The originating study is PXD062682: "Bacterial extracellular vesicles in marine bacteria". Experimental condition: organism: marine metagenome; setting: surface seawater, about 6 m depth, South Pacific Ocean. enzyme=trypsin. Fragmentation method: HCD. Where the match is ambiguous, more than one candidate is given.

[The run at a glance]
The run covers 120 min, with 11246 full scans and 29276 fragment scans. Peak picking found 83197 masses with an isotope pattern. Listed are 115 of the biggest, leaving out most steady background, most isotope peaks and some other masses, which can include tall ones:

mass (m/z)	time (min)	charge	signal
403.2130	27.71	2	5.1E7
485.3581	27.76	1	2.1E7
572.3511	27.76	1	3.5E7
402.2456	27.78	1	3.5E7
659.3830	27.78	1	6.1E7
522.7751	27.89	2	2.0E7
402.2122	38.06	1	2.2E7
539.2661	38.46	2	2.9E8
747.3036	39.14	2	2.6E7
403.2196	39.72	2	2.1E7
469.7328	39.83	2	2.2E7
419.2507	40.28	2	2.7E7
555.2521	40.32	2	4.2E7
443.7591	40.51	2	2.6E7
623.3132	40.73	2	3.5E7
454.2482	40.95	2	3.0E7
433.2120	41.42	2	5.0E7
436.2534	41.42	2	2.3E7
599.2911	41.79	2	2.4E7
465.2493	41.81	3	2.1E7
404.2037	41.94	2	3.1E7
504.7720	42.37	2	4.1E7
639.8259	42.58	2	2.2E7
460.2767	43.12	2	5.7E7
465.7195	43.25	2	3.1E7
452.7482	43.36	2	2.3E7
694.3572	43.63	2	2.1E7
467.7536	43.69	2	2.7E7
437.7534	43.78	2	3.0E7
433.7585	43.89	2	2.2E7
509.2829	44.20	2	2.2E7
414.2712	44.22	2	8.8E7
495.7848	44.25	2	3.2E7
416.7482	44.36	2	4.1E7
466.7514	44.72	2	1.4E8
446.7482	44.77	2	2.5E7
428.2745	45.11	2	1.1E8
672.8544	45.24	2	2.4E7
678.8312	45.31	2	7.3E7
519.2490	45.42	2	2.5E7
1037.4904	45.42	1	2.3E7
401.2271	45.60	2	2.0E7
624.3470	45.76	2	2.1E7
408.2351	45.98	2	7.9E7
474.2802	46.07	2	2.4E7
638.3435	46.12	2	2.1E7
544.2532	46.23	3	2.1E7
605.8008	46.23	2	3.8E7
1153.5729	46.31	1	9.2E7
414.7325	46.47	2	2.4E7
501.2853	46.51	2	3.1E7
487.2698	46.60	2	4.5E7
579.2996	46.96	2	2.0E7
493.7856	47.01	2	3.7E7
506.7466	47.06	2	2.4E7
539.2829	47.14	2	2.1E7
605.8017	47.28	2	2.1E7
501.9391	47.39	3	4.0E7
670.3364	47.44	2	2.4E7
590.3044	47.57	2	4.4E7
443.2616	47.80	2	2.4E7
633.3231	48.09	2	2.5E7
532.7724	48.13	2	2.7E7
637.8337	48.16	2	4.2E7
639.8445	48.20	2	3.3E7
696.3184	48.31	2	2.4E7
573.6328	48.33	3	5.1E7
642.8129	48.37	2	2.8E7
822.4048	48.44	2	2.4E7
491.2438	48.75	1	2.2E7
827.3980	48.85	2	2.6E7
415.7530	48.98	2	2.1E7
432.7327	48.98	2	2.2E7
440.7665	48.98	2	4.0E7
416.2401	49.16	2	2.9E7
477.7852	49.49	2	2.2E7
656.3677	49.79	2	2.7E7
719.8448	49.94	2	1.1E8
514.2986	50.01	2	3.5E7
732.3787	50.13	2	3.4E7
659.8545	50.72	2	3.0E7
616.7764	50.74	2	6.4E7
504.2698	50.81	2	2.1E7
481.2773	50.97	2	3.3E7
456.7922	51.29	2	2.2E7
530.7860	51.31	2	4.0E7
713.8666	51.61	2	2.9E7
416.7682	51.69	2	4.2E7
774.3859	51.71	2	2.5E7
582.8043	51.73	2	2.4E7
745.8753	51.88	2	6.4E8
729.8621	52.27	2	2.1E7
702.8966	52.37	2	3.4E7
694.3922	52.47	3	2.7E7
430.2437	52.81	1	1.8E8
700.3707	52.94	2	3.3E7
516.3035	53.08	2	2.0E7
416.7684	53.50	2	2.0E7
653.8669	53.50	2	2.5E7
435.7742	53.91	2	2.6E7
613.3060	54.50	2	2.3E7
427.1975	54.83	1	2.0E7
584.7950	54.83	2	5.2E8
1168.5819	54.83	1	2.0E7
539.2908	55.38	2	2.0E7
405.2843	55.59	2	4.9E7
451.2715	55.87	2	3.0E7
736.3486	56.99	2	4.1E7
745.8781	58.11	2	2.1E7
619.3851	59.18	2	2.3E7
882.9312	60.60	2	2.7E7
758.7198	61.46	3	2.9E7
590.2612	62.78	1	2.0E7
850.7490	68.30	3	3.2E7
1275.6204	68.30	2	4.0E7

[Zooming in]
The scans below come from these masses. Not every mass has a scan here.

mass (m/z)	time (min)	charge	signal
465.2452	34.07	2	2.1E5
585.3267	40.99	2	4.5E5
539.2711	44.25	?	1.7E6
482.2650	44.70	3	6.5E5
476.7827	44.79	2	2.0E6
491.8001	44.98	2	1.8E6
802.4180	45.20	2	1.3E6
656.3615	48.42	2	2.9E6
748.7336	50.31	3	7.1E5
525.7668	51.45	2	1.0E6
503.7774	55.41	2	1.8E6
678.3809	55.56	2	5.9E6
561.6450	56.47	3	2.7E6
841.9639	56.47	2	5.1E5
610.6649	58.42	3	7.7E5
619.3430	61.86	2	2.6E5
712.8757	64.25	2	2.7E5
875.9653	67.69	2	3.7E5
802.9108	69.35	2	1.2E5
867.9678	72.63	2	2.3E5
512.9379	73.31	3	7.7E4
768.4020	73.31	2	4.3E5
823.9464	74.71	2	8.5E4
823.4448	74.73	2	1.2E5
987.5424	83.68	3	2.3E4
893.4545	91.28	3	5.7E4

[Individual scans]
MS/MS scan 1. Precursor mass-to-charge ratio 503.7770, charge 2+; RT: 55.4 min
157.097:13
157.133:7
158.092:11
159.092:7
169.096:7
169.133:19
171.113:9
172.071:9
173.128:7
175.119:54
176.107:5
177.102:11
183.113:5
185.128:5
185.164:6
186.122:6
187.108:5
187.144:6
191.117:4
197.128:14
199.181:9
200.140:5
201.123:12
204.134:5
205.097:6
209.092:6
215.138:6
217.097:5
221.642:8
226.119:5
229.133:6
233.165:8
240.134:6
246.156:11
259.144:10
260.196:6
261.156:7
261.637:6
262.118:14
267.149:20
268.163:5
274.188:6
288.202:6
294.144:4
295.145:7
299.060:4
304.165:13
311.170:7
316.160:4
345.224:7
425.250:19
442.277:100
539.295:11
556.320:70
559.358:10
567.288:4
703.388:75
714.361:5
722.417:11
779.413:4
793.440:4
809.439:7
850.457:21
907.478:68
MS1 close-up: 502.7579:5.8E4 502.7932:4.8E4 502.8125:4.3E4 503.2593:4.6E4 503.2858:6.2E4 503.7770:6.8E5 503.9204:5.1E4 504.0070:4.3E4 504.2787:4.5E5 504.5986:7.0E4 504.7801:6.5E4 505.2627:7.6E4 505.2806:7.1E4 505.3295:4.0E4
Potential peptides:
* VGFFNPVAR [0.99]
What each peak is: 175.119 [y1], 246.156 [y2], 345.224 [y3], 442.277 [y4], 221.642 [y4²⁺], 556.320 [y5], 703.388 [y6], 850.457 [y7], 907.478 [y8], 157.097 [b2], 304.165 [b3], 158.092 [y1-NH3], 425.250 [y4-NH3], 539.295 [y5-NH3], 169.133 [PV-CO internal], 171.113 [VA internal], 177.102 [GF-CO internal], 197.128 [PV internal], 205.097 [GF internal], 262.118 [FN internal], 267.149 [FF-CO internal], 268.163 [PVA internal], 295.145 [FF internal], 311.170 [NPV internal]

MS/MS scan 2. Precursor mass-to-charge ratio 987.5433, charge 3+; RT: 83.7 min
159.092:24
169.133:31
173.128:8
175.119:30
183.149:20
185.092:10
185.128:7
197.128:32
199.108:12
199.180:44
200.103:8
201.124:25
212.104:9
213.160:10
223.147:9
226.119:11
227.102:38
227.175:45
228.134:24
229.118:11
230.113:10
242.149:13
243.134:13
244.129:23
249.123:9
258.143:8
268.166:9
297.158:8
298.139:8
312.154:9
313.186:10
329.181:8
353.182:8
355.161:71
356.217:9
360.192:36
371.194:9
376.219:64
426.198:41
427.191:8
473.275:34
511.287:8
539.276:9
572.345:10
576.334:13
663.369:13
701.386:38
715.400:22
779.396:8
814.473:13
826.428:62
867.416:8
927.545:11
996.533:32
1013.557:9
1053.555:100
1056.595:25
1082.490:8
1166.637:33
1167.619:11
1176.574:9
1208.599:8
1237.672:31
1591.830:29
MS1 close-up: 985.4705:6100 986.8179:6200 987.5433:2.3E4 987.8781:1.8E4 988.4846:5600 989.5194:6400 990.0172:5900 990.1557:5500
Potential peptides:
* LLEPVYLVEIQAPEQALGGIYSTVTQK via the M+1 peak [0.98]
What each peak is: 376.219 [y3], 576.334 [y5], 663.369 [y6], 826.428 [y7], 996.533 [y9], 1053.555 [y10], 1166.637 [y11], 1237.672 [y12], 1591.830 [y15], 227.175 [b2], 356.217 [b3], 715.400 [b6], 927.545 [b8], 1056.595 [b9], 258.143 [y2-NH3], 199.180 [a2], 169.133 [PV-CO internal], 173.128 [TV-CO internal], 185.128 [AL internal], 197.128 [PV internal], 199.108 [EP-CO internal], 200.103 [QA internal], 201.124 [TV internal], 212.104 [TQ-H2O internal], 213.160 [LV internal], 227.102 [EP internal], 228.134 [LGG internal], 229.118 [VE internal], 230.113 [TQ internal], 242.149 [IQ internal], 243.134 [LE internal], 298.139 [APE internal], 313.186 [IQA internal], 329.181 [VTQ internal], 353.182 [EIQ-H2O internal], 355.161 [PEQ internal], 360.192 [PVY internal], 371.194 [EIQ internal], 426.198 [QAPE internal], 473.275 [PVYL internal], 572.345 [PVYLV internal], 701.386 [PVYLVE internal]

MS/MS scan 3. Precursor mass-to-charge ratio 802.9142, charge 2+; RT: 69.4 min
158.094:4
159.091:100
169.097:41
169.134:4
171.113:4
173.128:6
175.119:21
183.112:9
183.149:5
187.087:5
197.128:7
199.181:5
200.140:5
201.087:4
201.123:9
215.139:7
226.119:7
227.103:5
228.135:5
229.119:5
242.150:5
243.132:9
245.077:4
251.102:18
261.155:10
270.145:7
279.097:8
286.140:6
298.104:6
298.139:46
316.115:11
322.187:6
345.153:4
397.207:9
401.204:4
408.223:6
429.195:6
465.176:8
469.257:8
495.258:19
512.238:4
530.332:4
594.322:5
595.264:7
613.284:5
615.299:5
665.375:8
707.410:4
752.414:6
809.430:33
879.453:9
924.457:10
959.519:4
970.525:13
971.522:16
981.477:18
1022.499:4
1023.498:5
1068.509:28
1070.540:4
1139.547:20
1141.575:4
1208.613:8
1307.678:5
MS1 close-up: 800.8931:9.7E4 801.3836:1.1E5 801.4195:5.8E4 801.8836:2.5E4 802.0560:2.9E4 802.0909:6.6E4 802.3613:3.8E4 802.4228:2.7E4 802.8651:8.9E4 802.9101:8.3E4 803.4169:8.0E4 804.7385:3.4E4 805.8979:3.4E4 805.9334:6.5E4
Potential peptides:
* (+26)-AAEVDTLGDLVSFNK [0.90]
What each peak is: 261.155 [y2], 408.223 [y3], 495.258 [y4], 594.322 [y5], 707.410 [y6], 879.453 [y8], 1208.613 [y11], 1307.678 [y12], 169.097 [b2], 298.139 [b3], 397.207 [b4], 512.238 [b5], 613.284 [b6], 595.264 [b6-H2O], 270.145 [a3], 286.140 [LGD internal]

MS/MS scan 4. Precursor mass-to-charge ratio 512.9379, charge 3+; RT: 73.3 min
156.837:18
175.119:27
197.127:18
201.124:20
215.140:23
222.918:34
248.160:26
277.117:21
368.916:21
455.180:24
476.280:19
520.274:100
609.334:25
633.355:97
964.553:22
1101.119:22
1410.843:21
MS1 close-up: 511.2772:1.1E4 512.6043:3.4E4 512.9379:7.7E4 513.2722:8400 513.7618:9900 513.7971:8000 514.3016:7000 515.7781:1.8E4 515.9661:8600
Potential peptides:
* ELDDVFAILGSQTK via the M+1 peak [0.90]
What each peak is: 248.160 [y2], 520.274 [y5], 633.355 [y6], 964.553 [y9], 455.180 [b4-H2O], 215.140 [a2]

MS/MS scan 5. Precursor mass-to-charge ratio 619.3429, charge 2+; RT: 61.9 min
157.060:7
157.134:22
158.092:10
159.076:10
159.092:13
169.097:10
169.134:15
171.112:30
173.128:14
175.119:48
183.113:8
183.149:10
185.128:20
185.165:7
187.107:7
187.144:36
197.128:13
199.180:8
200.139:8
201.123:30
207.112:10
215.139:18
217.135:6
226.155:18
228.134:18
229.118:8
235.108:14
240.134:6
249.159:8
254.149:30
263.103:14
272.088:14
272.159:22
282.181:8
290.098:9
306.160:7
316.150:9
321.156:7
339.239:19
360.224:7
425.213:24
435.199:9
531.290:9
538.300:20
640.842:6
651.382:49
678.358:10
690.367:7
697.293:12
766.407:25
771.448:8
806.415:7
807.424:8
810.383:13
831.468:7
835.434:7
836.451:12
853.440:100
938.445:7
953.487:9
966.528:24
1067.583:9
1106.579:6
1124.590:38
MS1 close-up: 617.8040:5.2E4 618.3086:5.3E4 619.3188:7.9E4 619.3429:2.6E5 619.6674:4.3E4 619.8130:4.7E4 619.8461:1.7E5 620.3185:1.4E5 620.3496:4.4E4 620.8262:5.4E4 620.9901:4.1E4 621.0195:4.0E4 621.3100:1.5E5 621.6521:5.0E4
Potential peptides:
* IGTISDLISYR [0.99]
What each peak is: 175.119 [y1], 425.213 [y3], 538.300 [y4], 651.382 [y5], 766.407 [y6], 853.440 [y7], 966.528 [y8], 1067.583 [y9], 1124.590 [y10], 171.112 [b2], 272.159 [b3], 158.092 [y1-NH3], 321.156 [y2-NH3], 835.434 [y7-H2O], 1106.579 [y10-H2O], 254.149 [b3-H2O], 159.076 [GT internal], 173.128 [IS-CO internal], 183.113 [IS-H2O internal], 187.144 [TI-CO internal], 197.128 [TI-H2O internal], 201.123 [IS internal], 215.139 [TI internal], 229.118 [DL internal], 316.150 [ISD internal]

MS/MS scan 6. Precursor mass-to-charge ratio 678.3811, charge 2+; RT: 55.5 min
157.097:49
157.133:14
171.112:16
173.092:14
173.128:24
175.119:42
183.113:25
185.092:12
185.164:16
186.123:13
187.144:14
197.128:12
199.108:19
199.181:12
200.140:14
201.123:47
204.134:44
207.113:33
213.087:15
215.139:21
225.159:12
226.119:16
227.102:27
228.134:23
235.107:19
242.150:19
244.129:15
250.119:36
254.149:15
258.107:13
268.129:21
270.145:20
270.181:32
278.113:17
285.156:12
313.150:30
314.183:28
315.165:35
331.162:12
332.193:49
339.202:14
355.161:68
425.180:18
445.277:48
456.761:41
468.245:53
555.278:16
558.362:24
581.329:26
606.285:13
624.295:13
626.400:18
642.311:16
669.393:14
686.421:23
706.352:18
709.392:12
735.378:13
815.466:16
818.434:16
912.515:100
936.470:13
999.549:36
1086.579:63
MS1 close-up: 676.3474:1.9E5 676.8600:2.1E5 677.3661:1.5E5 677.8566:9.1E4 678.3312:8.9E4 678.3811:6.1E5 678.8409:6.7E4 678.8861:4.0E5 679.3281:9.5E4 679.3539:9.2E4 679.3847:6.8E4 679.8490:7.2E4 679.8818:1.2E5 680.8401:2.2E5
Potential peptides:
* GVISSPEQLIQGK [0.99]
What each peak is: 204.134 [y2], 332.193 [y3], 445.277 [y4], 558.362 [y5], 686.421 [y6], 815.466 [y7], 912.515 [y8], 456.761 [y8²⁺], 999.549 [y9], 1086.579 [y10], 157.097 [b2], 270.181 [b3], 186.123 [y2-H2O], 314.183 [y3-H2O], 315.165 [y3-NH3], 669.393 [y6-NH3], 339.202 [b4-H2O], 355.161 [PEQ internal], 468.245 [PEQL internal], 581.329 [PEQLI internal], 709.392 [PEQLIQ internal]

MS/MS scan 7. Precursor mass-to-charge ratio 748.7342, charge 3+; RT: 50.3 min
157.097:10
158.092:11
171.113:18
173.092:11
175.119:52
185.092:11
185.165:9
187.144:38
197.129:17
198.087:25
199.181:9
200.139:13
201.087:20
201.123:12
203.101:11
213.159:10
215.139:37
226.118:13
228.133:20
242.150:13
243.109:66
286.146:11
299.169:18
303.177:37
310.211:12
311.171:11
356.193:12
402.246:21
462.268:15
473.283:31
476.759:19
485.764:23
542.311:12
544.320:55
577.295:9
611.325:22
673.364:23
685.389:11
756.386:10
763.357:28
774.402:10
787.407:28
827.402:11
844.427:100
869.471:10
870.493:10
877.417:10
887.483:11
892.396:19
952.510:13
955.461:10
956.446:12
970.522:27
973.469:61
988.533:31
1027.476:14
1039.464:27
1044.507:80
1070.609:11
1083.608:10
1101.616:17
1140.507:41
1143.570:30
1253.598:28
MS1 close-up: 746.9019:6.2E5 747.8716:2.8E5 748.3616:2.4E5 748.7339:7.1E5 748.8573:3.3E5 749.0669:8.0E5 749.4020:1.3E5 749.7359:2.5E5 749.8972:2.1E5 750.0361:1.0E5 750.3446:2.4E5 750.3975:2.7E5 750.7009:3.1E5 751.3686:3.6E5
Potential peptides:
* ITINKDTTTIVAEGNEAAVGAR [0.99]
What each peak is: 175.119 [y1], 303.177 [y3], 402.246 [y4], 473.283 [y5], 544.320 [y6], 673.364 [y7], 787.407 [y8], 844.427 [y9], 973.469 [y10], 1044.507 [y11], 1143.570 [y12], 215.139 [b2], 685.389 [b6], 887.483 [b8], 988.533 [b9], 1101.616 [b10], 158.092 [y1-NH3], 827.402 [y9-NH3], 955.461 [y10-H2O], 956.446 [y10-NH3], 1027.476 [y11-NH3], 197.129 [b2-H2O], 310.211 [b3-H2O], 869.471 [b8-H2O], 970.522 [b9-H2O], 485.764 [b9-H2O²⁺], 1083.608 [b10-H2O], 542.311 [b10-H2O²⁺], 187.144 [a2], 157.097 [VG internal], 171.113 [VA internal], 173.092 [AE-CO internal], 185.092 [TT-H2O internal], 185.165 [IV-CO internal], 200.139 [IN-CO internal], 201.087 [AE internal], 203.101 [TT internal], 213.159 [IV internal], 228.133 [IN internal], 242.150 [AAV internal], 299.169 [AAVG internal]

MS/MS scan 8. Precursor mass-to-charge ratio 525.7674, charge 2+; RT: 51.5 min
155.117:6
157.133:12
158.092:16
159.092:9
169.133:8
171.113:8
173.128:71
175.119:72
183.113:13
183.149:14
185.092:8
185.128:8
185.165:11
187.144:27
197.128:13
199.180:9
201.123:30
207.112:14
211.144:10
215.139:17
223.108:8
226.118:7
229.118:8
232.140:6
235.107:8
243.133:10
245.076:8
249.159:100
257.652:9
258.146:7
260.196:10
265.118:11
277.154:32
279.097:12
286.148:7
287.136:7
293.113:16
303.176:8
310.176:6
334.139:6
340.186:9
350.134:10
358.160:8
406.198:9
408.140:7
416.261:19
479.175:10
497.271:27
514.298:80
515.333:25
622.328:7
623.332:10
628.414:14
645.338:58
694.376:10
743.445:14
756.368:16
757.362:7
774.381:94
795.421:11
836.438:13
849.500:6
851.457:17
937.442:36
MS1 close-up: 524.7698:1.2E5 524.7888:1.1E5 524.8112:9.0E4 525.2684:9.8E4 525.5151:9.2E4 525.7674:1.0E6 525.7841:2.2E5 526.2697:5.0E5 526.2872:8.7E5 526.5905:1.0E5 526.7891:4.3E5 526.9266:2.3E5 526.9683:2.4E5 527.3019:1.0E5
Potential peptides:
* LYEMPLER [0.99]
What each peak is: 175.119 [y1], 514.298 [y4], 257.652 [y4²⁺], 645.338 [y5], 774.381 [y6], 937.442 [y7], 277.154 [b2], 406.198 [b3], 158.092 [y1-NH3], 286.148 [y2-H2O], 287.136 [y2-NH3], 497.271 [y4-NH3], 756.368 [y6-H2O], 249.159 [a2], 183.149 [PL-CO internal], 211.144 [PL internal], 215.139 [LE-CO internal], 243.133 [LE internal], 265.118 [YE-CO internal], 293.113 [YE internal], 340.186 [PLE internal]

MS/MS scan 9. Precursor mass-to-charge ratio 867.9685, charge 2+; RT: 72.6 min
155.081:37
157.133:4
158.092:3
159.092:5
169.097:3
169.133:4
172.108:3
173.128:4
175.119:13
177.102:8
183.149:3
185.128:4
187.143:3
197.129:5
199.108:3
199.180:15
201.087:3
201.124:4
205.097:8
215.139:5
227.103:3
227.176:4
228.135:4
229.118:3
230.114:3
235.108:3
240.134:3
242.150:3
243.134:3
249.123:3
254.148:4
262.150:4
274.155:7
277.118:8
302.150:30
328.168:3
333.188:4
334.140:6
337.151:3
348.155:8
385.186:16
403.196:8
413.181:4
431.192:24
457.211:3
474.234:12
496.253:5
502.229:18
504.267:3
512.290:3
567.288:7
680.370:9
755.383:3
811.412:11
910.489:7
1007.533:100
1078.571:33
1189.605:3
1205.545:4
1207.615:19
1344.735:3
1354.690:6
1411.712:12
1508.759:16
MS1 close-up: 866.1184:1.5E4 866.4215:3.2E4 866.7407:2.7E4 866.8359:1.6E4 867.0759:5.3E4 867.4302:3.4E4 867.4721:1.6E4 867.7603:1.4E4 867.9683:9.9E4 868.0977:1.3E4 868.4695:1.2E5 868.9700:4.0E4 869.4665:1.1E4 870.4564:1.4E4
Potential peptides:
* LIPGFEAPVMLAYSAR [0.99]
What each peak is: 175.119 [y1], 333.188 [y3], 496.253 [y4], 567.288 [y5], 680.370 [y6], 811.412 [y7], 910.489 [y8], 1007.533 [y9], 504.267 [y9²⁺], 1078.571 [y10], 1207.615 [y11], 1354.690 [y12], 1411.712 [y13], 1508.759 [y14], 227.176 [b2], 158.092 [y1-NH3], 1189.605 [y11-H2O], 199.180 [a2], 155.081 [PG internal], 157.133 [LA-CO internal], 169.097 [AP internal], 169.133 [PV-CO internal], 177.102 [GF-CO internal], 185.128 [LA internal], 197.129 [PV internal], 201.087 [EA internal], 205.097 [GF internal], 235.108 [AY internal], 249.123 [FE-CO internal], 277.118 [FE internal], 302.150 [PGF internal], 328.168 [PVM internal], 334.140 [GFE internal], 348.155 [FEA internal], 431.192 [PGFE internal], 502.229 [PGFEA internal], 512.290 [PVMLA internal]

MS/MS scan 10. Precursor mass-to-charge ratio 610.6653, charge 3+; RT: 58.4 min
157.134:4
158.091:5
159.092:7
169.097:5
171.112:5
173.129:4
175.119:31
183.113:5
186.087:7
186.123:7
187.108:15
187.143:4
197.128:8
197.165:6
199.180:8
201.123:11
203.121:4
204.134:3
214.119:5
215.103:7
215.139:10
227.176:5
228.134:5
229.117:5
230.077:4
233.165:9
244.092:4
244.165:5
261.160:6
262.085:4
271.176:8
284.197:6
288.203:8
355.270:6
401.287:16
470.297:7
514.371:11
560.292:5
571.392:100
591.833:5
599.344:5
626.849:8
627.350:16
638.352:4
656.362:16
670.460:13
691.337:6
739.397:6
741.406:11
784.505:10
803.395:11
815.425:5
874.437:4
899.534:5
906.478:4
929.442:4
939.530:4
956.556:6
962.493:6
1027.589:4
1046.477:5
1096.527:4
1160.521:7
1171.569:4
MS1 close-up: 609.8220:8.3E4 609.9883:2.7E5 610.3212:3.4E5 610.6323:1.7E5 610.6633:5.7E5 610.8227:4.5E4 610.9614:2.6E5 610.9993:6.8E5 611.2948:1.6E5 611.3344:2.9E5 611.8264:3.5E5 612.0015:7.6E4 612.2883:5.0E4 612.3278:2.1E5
Potential peptides:
* KLLDEGM(ox)AGDNVGLLLR [0.99]
What each peak is: 175.119 [y1], 288.203 [y2], 401.287 [y3], 514.371 [y4], 571.392 [y5], 670.460 [y6], 784.505 [y7], 899.534 [y8], 956.556 [y9], 1027.589 [y10], 355.270 [b3], 470.297 [b4], 599.344 [b5], 656.362 [b6], 803.395 [b7], 874.437 [b8], 1046.477 [b10], 1160.521 [b11], 158.091 [y1-NH3], 271.176 [y2-NH3], 939.530 [y9-NH3], 638.352 [b6-H2O], 739.397 [b7-CH4SO], 1096.527 [b11-CH4SO], 171.112 [GL internal], 186.123 [NV-CO internal], 199.180 [LL-CO internal], 201.123 [LD-CO internal], 214.119 [NV internal], 227.176 [LL internal], 229.117 [LD internal], 230.077 [DN internal], 244.092 [AGD internal], 284.197 [GLL internal]

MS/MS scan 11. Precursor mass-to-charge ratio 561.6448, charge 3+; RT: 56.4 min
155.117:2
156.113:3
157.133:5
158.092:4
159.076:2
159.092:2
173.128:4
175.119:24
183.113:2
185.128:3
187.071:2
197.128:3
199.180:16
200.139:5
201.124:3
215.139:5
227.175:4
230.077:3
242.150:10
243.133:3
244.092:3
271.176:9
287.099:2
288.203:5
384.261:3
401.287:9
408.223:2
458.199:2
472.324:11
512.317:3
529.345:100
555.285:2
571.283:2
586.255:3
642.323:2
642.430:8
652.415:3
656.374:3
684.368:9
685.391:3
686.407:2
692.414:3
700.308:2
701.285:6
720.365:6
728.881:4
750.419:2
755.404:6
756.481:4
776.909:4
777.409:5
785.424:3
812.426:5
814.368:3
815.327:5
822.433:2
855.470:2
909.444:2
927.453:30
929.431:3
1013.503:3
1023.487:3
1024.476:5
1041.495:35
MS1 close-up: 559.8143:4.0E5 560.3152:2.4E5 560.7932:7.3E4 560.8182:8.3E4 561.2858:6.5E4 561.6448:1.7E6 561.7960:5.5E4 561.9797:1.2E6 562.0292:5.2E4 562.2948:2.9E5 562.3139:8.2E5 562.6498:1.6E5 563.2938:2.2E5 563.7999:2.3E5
Potential peptides:
* ILDRGEAGDNAGILLR [0.99]
What each peak is: 175.119 [y1], 288.203 [y2], 401.287 [y3], 642.430 [y6], 728.881 [y14²⁺], 785.424 [y15²⁺], 227.175 [b2], 684.368 [b6], 755.404 [b7], 812.426 [b8], 927.453 [b9], 1041.495 [b10], 158.092 [y1-NH3], 271.176 [y2-NH3], 384.261 [y3-NH3], 720.365 [y14-NH3²⁺], 776.909 [y15-NH3²⁺], 909.444 [b9-H2O], 1023.487 [b10-H2O], 1024.476 [b10-NH3], 199.180 [a2], 656.374 [a6], 1013.503 [a10], 159.076 [GE-CO internal], 187.071 [GE internal], 230.077 [DN internal], 242.150 [AGI internal], 244.092 [AGD internal], 287.099 [GDN internal], 458.199 [DRGE internal], 777.409 [y15-NH3²⁺ isotope]

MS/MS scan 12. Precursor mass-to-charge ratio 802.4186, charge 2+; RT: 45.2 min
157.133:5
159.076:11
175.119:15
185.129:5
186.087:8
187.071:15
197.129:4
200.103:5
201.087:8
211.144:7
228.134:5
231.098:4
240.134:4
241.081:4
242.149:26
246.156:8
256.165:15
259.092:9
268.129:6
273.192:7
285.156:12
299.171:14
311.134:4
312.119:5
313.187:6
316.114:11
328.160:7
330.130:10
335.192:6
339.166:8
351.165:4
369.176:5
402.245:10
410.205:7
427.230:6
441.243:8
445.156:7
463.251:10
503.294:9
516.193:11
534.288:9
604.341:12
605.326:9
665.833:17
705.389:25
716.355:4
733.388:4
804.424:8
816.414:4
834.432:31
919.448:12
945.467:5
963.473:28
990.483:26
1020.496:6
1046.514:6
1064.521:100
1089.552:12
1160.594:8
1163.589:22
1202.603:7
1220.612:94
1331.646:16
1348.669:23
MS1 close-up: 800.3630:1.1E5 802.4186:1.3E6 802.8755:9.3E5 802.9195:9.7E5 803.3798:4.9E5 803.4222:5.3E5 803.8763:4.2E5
Potential peptides:
* AAIQGVTEETTTGVAR [0.99]
What each peak is: 175.119 [y1], 246.156 [y2], 402.245 [y4], 503.294 [y5], 604.341 [y6], 705.389 [y7], 834.432 [y8], 963.473 [y9], 1064.521 [y10], 1163.589 [y11], 1220.612 [y12], 1348.669 [y13], 256.165 [b3], 441.243 [b5], 816.414 [y8-H2O], 945.467 [y9-H2O], 1046.514 [y10-H2O], 1331.646 [y13-NH3], 665.833 [y13-H2O²⁺], 157.133 [AI-CO internal], 159.076 [TG internal], 185.129 [AI internal], 186.087 [QG internal], 228.134 [GVA internal], 231.098 [TE internal], 241.081 [EE-H2O internal], 242.149 [IQ internal], 259.092 [EE internal], 285.156 [QGV internal], 299.171 [IQG internal], 313.187 [AIQ internal]

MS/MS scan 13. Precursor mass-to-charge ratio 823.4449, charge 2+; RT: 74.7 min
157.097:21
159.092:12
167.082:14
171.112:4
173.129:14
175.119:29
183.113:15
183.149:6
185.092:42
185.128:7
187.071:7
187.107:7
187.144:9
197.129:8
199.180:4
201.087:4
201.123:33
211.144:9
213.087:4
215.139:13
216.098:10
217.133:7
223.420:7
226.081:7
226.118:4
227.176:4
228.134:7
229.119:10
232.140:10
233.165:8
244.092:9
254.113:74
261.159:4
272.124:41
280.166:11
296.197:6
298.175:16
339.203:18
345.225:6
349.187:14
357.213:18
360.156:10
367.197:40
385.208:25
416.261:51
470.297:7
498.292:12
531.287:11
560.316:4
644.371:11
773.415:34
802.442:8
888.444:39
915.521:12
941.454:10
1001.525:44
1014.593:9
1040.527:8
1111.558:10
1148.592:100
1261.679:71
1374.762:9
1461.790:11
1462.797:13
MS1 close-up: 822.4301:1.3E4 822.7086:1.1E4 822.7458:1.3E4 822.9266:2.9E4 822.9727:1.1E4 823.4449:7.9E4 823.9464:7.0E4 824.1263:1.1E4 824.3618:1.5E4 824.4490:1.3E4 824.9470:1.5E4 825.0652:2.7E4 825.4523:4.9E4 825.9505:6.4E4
Potential peptides:
* SPSIIFIDEIDAIGR [0.99]
What each peak is: 175.119 [y1], 232.140 [y2], 345.225 [y3], 416.261 [y4], 531.287 [y5], 644.371 [y6], 773.415 [y7], 888.444 [y8], 1001.525 [y9], 1148.592 [y10], 1261.679 [y11], 1374.762 [y12], 1461.790 [y13], 185.092 [b2], 272.124 [b3], 385.208 [b4], 498.292 [b5], 167.082 [b2-H2O], 254.113 [b3-H2O], 367.197 [b4-H2O], 157.097 [a2], 357.213 [a4], 470.297 [a5], 171.112 [IG internal], 173.129 [SI-CO internal], 183.113 [SI-H2O internal], 185.128 [AI internal], 187.071 [DA internal], 199.180 [II-CO internal], 201.123 [SI internal], 227.176 [II internal], 229.119 [ID internal], 233.165 [IF-CO internal], 261.159 [IF internal], 280.166 [PSI-H2O internal], 298.175 [PSI internal], 1462.797 [y13 isotope]

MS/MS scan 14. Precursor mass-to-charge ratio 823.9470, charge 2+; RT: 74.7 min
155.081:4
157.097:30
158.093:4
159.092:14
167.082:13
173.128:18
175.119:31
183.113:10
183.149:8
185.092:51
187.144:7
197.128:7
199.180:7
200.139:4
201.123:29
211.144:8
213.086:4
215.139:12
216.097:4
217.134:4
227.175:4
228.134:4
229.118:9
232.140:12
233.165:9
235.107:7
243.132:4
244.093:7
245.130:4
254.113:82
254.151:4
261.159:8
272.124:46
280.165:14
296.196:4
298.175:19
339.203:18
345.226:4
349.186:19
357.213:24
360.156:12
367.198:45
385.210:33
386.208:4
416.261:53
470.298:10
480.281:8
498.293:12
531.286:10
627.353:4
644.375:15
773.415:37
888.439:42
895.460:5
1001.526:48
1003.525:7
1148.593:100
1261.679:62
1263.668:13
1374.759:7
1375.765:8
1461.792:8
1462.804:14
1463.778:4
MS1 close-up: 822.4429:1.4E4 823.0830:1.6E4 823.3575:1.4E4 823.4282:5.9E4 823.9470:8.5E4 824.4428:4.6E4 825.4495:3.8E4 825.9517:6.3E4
Potential peptides:
* SPSIIFIDEIDAIGR via the M+1 peak [0.99]
What each peak is: 175.119 [y1], 232.140 [y2], 345.226 [y3], 416.261 [y4], 531.286 [y5], 644.375 [y6], 773.415 [y7], 888.439 [y8], 1001.526 [y9], 1148.593 [y10], 1261.679 [y11], 1374.759 [y12], 1461.792 [y13], 185.092 [b2], 272.124 [b3], 385.210 [b4], 498.293 [b5], 158.093 [y1-NH3], 167.082 [b2-H2O], 254.113 [b3-H2O], 367.198 [b4-H2O], 480.281 [b5-H2O], 627.353 [b6-H2O], 157.097 [a2], 357.213 [a4], 470.298 [a5], 173.128 [SI-CO internal], 183.113 [SI-H2O internal], 199.180 [II-CO internal], 201.123 [SI internal], 215.139 [EI-CO internal], 227.175 [II internal], 229.118 [ID internal], 233.165 [IF-CO internal], 243.132 [EI internal], 261.159 [IF internal], 280.165 [PSI-H2O internal], 298.175 [PSI internal], 1375.765 [y12 isotope], 1462.804 [y13 isotope]

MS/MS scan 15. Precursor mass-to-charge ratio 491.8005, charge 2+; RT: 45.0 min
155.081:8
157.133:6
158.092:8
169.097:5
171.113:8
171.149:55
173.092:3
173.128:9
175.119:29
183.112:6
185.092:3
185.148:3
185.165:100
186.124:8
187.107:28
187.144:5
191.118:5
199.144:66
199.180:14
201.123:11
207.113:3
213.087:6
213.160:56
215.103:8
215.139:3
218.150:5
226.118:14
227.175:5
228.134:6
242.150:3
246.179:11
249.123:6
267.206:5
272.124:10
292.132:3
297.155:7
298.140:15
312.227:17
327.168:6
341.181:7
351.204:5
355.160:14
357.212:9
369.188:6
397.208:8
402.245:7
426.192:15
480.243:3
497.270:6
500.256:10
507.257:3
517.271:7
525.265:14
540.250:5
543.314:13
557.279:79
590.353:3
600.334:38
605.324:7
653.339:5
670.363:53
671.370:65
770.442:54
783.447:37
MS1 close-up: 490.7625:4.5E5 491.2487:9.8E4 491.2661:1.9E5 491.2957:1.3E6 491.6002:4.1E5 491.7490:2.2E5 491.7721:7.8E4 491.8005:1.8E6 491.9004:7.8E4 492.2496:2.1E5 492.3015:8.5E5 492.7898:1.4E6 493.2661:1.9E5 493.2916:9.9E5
Potential peptides:
* LVVAGPAEVK [0.98]
What each peak is: 246.179 [y2], 543.314 [y5], 600.334 [y6], 671.370 [y7], 770.442 [y8], 213.160 [b2], 312.227 [b3], 357.212 [y3-H2O], 185.165 [a2], 226.118 [AGP internal], 228.134 [VAG internal], 297.155 [AGPA internal], 298.140 [PAE internal], 355.160 [GPAE internal], 397.208 [PAEV internal]

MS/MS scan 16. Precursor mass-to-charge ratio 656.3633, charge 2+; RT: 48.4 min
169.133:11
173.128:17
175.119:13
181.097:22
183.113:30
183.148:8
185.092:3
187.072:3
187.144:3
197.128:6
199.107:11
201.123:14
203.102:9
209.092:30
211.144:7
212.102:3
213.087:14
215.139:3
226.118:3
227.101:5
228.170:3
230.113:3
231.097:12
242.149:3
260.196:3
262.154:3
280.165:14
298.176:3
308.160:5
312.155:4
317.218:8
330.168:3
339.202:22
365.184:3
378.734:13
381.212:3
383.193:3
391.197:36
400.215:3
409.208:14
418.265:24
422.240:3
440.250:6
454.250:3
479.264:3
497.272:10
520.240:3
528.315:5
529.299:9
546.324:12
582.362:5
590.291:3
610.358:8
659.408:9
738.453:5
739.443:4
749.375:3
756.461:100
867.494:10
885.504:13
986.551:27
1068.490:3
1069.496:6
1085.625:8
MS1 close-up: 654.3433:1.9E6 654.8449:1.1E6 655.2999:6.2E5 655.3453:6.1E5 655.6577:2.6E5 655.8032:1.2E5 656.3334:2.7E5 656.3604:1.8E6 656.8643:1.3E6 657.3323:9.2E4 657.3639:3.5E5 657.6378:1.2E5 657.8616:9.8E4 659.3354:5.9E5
Potential peptides:
* EPVTEPLQTGIK [0.99]
What each peak is: 260.196 [y2], 317.218 [y3], 418.265 [y4], 546.324 [y5], 659.408 [y6], 756.461 [y7], 378.734 [y7²⁺], 885.504 [y8], 986.551 [y9], 1085.625 [y10], 227.101 [b2], 528.315 [y5-H2O], 529.299 [y5-NH3], 738.453 [y7-H2O], 867.494 [y8-H2O], 209.092 [b2-H2O], 308.160 [b3-H2O], 409.208 [b4-H2O], 199.107 [a2], 298.176 [a3], 169.133 [PV-CO internal], 173.128 [VT-CO internal], 183.113 [VT-H2O internal], 183.148 [PL-CO internal], 197.128 [PV internal], 201.123 [VT internal], 203.102 [TE-CO internal], 211.144 [PL internal], 212.102 [QT-H2O internal], 213.087 [TE-H2O internal], 230.113 [QT internal], 231.097 [TE internal], 242.149 [LQ internal], 312.155 [VTE-H2O internal], 330.168 [VTE internal], 339.202 [PLQ internal], 440.250 [PLQT internal], 497.272 [PLQTG internal], 610.358 [PLQTGI internal]

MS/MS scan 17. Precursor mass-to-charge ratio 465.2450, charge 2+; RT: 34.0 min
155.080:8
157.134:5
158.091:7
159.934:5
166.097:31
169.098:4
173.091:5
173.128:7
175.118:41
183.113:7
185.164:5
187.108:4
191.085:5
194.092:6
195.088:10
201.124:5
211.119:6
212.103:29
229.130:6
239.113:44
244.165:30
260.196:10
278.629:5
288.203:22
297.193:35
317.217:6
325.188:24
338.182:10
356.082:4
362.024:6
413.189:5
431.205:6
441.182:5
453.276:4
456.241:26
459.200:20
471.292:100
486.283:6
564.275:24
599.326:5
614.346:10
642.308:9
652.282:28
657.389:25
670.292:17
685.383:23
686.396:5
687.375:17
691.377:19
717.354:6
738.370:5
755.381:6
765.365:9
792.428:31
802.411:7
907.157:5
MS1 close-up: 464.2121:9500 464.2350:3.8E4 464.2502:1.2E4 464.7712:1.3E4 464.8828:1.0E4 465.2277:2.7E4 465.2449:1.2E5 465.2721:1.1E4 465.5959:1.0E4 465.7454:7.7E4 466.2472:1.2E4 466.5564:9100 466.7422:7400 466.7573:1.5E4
Potential peptides:
* HTGYPGGIK [0.99]
What each peak is: 260.196 [y2], 317.217 [y3], 471.292 [y5], 691.377 [y7], 792.428 [y8], 239.113 [b2], 459.200 [b4], 278.629 [b5²⁺], 670.292 [b7], 441.182 [b4-H2O], 652.282 [b7-H2O], 765.365 [b8-H2O], 211.119 [a2], 431.205 [a4], 456.241 [p-H2O²⁺], 212.103 [PGG internal], 325.188 [PGGI internal]

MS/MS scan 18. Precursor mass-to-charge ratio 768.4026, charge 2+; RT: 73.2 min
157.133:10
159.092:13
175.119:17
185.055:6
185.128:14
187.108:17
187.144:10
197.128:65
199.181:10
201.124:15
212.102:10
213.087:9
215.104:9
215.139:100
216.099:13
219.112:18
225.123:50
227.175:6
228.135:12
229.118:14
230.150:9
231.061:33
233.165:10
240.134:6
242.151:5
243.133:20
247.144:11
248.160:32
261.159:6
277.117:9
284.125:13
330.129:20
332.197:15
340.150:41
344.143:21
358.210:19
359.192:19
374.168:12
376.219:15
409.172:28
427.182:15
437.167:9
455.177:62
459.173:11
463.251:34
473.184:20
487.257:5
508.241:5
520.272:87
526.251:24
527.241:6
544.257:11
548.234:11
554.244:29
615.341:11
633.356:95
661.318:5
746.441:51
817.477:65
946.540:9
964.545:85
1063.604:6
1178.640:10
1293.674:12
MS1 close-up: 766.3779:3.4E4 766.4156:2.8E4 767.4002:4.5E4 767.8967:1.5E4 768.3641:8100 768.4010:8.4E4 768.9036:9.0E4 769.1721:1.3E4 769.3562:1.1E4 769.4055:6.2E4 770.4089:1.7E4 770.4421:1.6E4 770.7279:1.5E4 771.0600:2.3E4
Potential peptides:
* ELDDVFAILGSQTK [0.99]
What each peak is: 248.160 [y2], 376.219 [y3], 463.251 [y4], 520.272 [y5], 633.356 [y6], 746.441 [y7], 817.477 [y8], 964.545 [y9], 1063.604 [y10], 1178.640 [y11], 1293.674 [y12], 243.133 [b2], 473.184 [b4], 230.150 [y2-H2O], 358.210 [y3-H2O], 359.192 [y3-NH3], 615.341 [y6-H2O], 946.540 [y9-H2O], 225.123 [b2-H2O], 340.150 [b3-H2O], 455.177 [b4-H2O], 554.244 [b5-H2O], 215.139 [a2], 157.133 [AI-CO internal], 185.128 [AI internal], 187.108 [DV-CO internal], 199.181 [IL-CO internal], 201.124 [LD-CO internal], 215.104 [DV internal], 216.099 [SQ internal], 219.112 [FA internal], 227.175 [IL internal], 229.118 [LD internal], 231.061 [DD internal], 247.144 [VF internal], 330.129 [DDV internal], 332.197 [FAI internal], 344.143 [LDD internal], 374.168 [GSQT internal]

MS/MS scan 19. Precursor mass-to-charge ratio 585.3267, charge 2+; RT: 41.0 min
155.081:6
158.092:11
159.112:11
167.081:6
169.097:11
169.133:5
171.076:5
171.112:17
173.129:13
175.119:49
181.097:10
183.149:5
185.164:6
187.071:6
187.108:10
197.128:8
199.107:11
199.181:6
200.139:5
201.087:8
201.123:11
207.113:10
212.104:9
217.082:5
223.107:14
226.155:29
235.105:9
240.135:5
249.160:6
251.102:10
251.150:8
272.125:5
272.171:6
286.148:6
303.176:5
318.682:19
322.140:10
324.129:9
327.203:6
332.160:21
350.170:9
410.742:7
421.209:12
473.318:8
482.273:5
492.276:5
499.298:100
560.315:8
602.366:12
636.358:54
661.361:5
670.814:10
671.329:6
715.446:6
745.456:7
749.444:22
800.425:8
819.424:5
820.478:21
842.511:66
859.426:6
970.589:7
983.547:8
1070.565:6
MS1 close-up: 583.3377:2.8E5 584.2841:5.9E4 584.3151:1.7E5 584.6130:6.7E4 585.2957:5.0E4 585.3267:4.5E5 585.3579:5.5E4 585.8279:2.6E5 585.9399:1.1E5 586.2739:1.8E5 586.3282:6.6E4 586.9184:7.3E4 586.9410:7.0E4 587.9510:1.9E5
Potential peptides:
* VSYAIHPVAGR [0.99]
What each peak is: 175.119 [y1], 303.176 [y3], 499.298 [y5], 636.358 [y6], 318.682 [y6²⁺], 749.444 [y7], 820.478 [y8], 410.742 [y8²⁺], 983.547 [y9], 492.276 [y9²⁺], 1070.565 [y10], 187.108 [b2], 350.170 [b3], 421.209 [b4], 158.092 [y1-NH3], 286.148 [y3-NH3], 482.273 [y5-NH3], 169.097 [b2-H2O], 332.160 [b3-H2O], 159.112 [a2], 169.133 [PV-CO internal], 171.112 [VA internal], 197.128 [PV internal], 223.107 [SY-CO internal], 251.102 [SY internal], 251.150 [IH internal], 322.140 [SYA internal]

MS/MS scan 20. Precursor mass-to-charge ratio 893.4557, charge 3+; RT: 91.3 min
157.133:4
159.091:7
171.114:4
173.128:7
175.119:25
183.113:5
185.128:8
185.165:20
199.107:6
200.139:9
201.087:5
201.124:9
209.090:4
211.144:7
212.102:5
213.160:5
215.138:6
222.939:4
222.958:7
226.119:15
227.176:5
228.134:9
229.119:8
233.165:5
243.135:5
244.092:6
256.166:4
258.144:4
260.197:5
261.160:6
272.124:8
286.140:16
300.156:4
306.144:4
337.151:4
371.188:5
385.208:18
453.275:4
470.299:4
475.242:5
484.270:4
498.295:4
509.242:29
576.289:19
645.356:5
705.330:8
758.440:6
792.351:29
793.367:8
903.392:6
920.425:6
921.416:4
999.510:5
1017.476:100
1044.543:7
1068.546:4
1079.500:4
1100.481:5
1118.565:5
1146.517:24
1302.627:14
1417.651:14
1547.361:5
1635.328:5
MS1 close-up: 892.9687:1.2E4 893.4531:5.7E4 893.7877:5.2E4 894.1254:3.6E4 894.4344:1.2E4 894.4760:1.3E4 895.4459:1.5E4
Potential peptides:
* VLDGLVFLFSAVDGVEPQSETNWR [0.99]
What each peak is: 175.119 [y1], 475.242 [y3], 576.289 [y4], 705.330 [y5], 920.425 [y7], 1017.476 [y8], 509.242 [y8²⁺], 1146.517 [y9], 213.160 [b2], 385.208 [b4], 498.295 [b5], 903.392 [y7-NH3], 185.165 [a2], 470.299 [a5], 171.114 [GL internal], 201.124 [LD-CO internal], 226.119 [PQ internal], 229.119 [LD internal], 233.165 [FL-CO internal], 258.144 [SAV internal], 261.160 [FL internal], 272.124 [VDG internal], 286.140 [LDG internal], 306.144 [FSA internal], 159.091 [imm. W]

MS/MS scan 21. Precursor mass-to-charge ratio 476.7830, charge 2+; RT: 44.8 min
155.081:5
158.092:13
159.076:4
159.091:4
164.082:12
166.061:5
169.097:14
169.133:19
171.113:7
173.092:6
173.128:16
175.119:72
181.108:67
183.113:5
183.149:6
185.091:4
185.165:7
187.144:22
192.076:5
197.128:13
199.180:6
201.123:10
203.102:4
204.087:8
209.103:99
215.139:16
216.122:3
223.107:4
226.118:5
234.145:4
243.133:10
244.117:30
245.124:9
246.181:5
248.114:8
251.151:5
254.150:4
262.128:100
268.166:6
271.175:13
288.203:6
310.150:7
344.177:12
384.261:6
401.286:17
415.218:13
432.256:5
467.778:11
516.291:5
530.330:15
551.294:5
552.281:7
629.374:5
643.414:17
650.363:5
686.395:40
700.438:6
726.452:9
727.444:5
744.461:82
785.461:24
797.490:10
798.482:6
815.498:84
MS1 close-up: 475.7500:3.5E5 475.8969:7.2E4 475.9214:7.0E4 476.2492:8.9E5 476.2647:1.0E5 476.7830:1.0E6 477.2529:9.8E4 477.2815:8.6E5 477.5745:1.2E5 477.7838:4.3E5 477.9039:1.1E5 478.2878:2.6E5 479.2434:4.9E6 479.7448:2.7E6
Potential peptides:
* HATLELLR [0.75]
What each peak is: 175.119 [y1], 288.203 [y2], 401.286 [y3], 530.330 [y4], 643.414 [y5], 744.461 [y6], 815.498 [y7], 209.103 [b2], 310.150 [b3], 552.281 [b5], 158.092 [y1-NH3], 271.175 [y2-NH3], 384.261 [y3-NH3], 726.452 [y6-H2O], 797.490 [y7-H2O], 181.108 [a2], 467.778 [p-H2O²⁺], 155.081 [AT-H2O internal], 173.092 [AT internal], 187.144 [TL-CO internal], 197.128 [TL-H2O internal], 215.139 [TL internal], 243.133 [LE internal], 415.218 [ATLE internal]

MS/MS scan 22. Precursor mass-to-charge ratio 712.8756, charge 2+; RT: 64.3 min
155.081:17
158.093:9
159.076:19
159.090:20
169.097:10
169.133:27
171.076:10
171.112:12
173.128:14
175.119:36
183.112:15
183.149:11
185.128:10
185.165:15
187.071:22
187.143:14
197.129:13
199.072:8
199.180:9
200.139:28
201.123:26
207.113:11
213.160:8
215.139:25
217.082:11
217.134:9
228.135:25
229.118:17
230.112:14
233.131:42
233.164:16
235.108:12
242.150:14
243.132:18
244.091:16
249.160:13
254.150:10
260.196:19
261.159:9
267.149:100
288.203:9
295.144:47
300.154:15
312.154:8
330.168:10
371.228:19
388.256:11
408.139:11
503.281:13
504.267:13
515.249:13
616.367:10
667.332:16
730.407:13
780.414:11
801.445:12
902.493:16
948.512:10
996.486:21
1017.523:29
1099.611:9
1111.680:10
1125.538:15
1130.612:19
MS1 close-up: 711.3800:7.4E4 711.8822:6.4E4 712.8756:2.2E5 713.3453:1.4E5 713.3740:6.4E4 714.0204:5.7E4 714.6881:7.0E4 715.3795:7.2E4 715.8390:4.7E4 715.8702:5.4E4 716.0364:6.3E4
Potential peptides:
* FFIDTANLDQIK [0.99]
What each peak is: 260.196 [y2], 388.256 [y3], 503.281 [y4], 616.367 [y5], 730.407 [y6], 801.445 [y7], 902.493 [y8], 1017.523 [y9], 1130.612 [y10], 295.144 [b2], 371.228 [y3-NH3], 267.149 [a2], 312.154 [IDT-H2O internal], 330.168 [IDT internal]

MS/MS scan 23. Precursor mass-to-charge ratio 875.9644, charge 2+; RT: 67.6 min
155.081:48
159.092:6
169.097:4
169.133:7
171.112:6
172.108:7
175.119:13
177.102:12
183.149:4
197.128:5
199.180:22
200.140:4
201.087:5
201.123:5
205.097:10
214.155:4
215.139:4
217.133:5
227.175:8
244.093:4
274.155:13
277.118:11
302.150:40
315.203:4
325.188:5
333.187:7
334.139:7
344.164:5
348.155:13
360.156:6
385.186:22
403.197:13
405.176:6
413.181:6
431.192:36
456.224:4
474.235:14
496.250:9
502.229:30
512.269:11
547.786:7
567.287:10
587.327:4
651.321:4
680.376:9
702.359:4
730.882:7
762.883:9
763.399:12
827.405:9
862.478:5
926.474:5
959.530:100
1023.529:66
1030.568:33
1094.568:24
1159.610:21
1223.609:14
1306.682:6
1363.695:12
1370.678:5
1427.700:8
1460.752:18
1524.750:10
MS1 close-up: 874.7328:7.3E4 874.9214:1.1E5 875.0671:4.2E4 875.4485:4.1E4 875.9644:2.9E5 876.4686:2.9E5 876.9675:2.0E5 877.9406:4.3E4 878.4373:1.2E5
Relative to scan 9, this peptide measures about 15.99 Da heavier. The peaks in common include that scan's b2, y1, y3, y4, y5 and y6. Shifted by that mass, divided by the ion's charge: that scan's y7 to 827.405, y8 to 926.474, y9 to 1023.529, y9²⁺ to 512.269, y10 to 1094.568.
Potential peptides:
* LIPGFEAPVM(ox)LAYSAR [0.99]
What each peak is: 175.119 [y1], 333.187 [y3], 496.250 [y4], 567.287 [y5], 680.376 [y6], 827.405 [y7], 926.474 [y8], 1023.529 [y9], 512.269 [y9²⁺], 1094.568 [y10], 547.786 [y10²⁺], 1223.609 [y11], 1370.678 [y12], 1427.700 [y13], 1524.750 [y14], 762.883 [y14²⁺], 227.175 [b2], 862.478 [y8-CH4SO], 959.530 [y9-CH4SO], 1030.568 [y10-CH4SO], 1159.610 [y11-CH4SO], 1306.682 [y12-CH4SO], 1363.695 [y13-CH4SO], 1460.752 [y14-CH4SO], 730.882 [y14-CH4SO²⁺], 199.180 [a2], 302.150 [PGF internal], 334.139 [GFE internal], 344.164 [PVM(ox) internal], 348.155 [FEA internal], 405.176 [GFEA internal], 431.192 [PGFE internal], 502.229 [PGFEA internal]

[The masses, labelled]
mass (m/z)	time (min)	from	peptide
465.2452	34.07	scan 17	HTGYPGGIK
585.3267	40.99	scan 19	VSYAIHPVAGR
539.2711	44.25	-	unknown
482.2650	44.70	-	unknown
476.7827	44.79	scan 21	HATLELLR (uncertain)
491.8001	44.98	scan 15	LVVAGPAEVK
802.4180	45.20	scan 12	AAIQGVTEETTTGVAR
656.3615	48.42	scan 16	EPVTEPLQTGIK
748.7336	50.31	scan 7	ITINKDTTTIVAEGNEAAVGAR
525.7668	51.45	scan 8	LYEMPLER
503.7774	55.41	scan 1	VGFFNPVAR
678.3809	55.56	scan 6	GVISSPEQLIQGK
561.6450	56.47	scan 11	ILDRGEAGDNAGILLR
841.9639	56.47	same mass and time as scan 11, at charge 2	ILDRGEAGDNAGILLR
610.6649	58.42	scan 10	KLLDEGM(ox)AGDNVGLLLR
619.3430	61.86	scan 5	IGTISDLISYR
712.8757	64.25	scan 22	FFIDTANLDQIK
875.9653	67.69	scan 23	LIPGFEAPVM(ox)LAYSAR
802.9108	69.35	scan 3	(+26)-AAEVDTLGDLVSFNK
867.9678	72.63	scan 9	LIPGFEAPVMLAYSAR
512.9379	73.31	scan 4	ELDDVFAILGSQTK via the M+1 peak
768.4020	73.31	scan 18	ELDDVFAILGSQTK
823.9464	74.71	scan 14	SPSIIFIDEIDAIGR via the M+1 peak
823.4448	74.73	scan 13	SPSIIFIDEIDAIGR
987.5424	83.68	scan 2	LLEPVYLVEIQAPEQALGGIYSTVTQK via the M+1 peak
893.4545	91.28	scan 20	VLDGLVFLFSAVDGVEPQSETNWR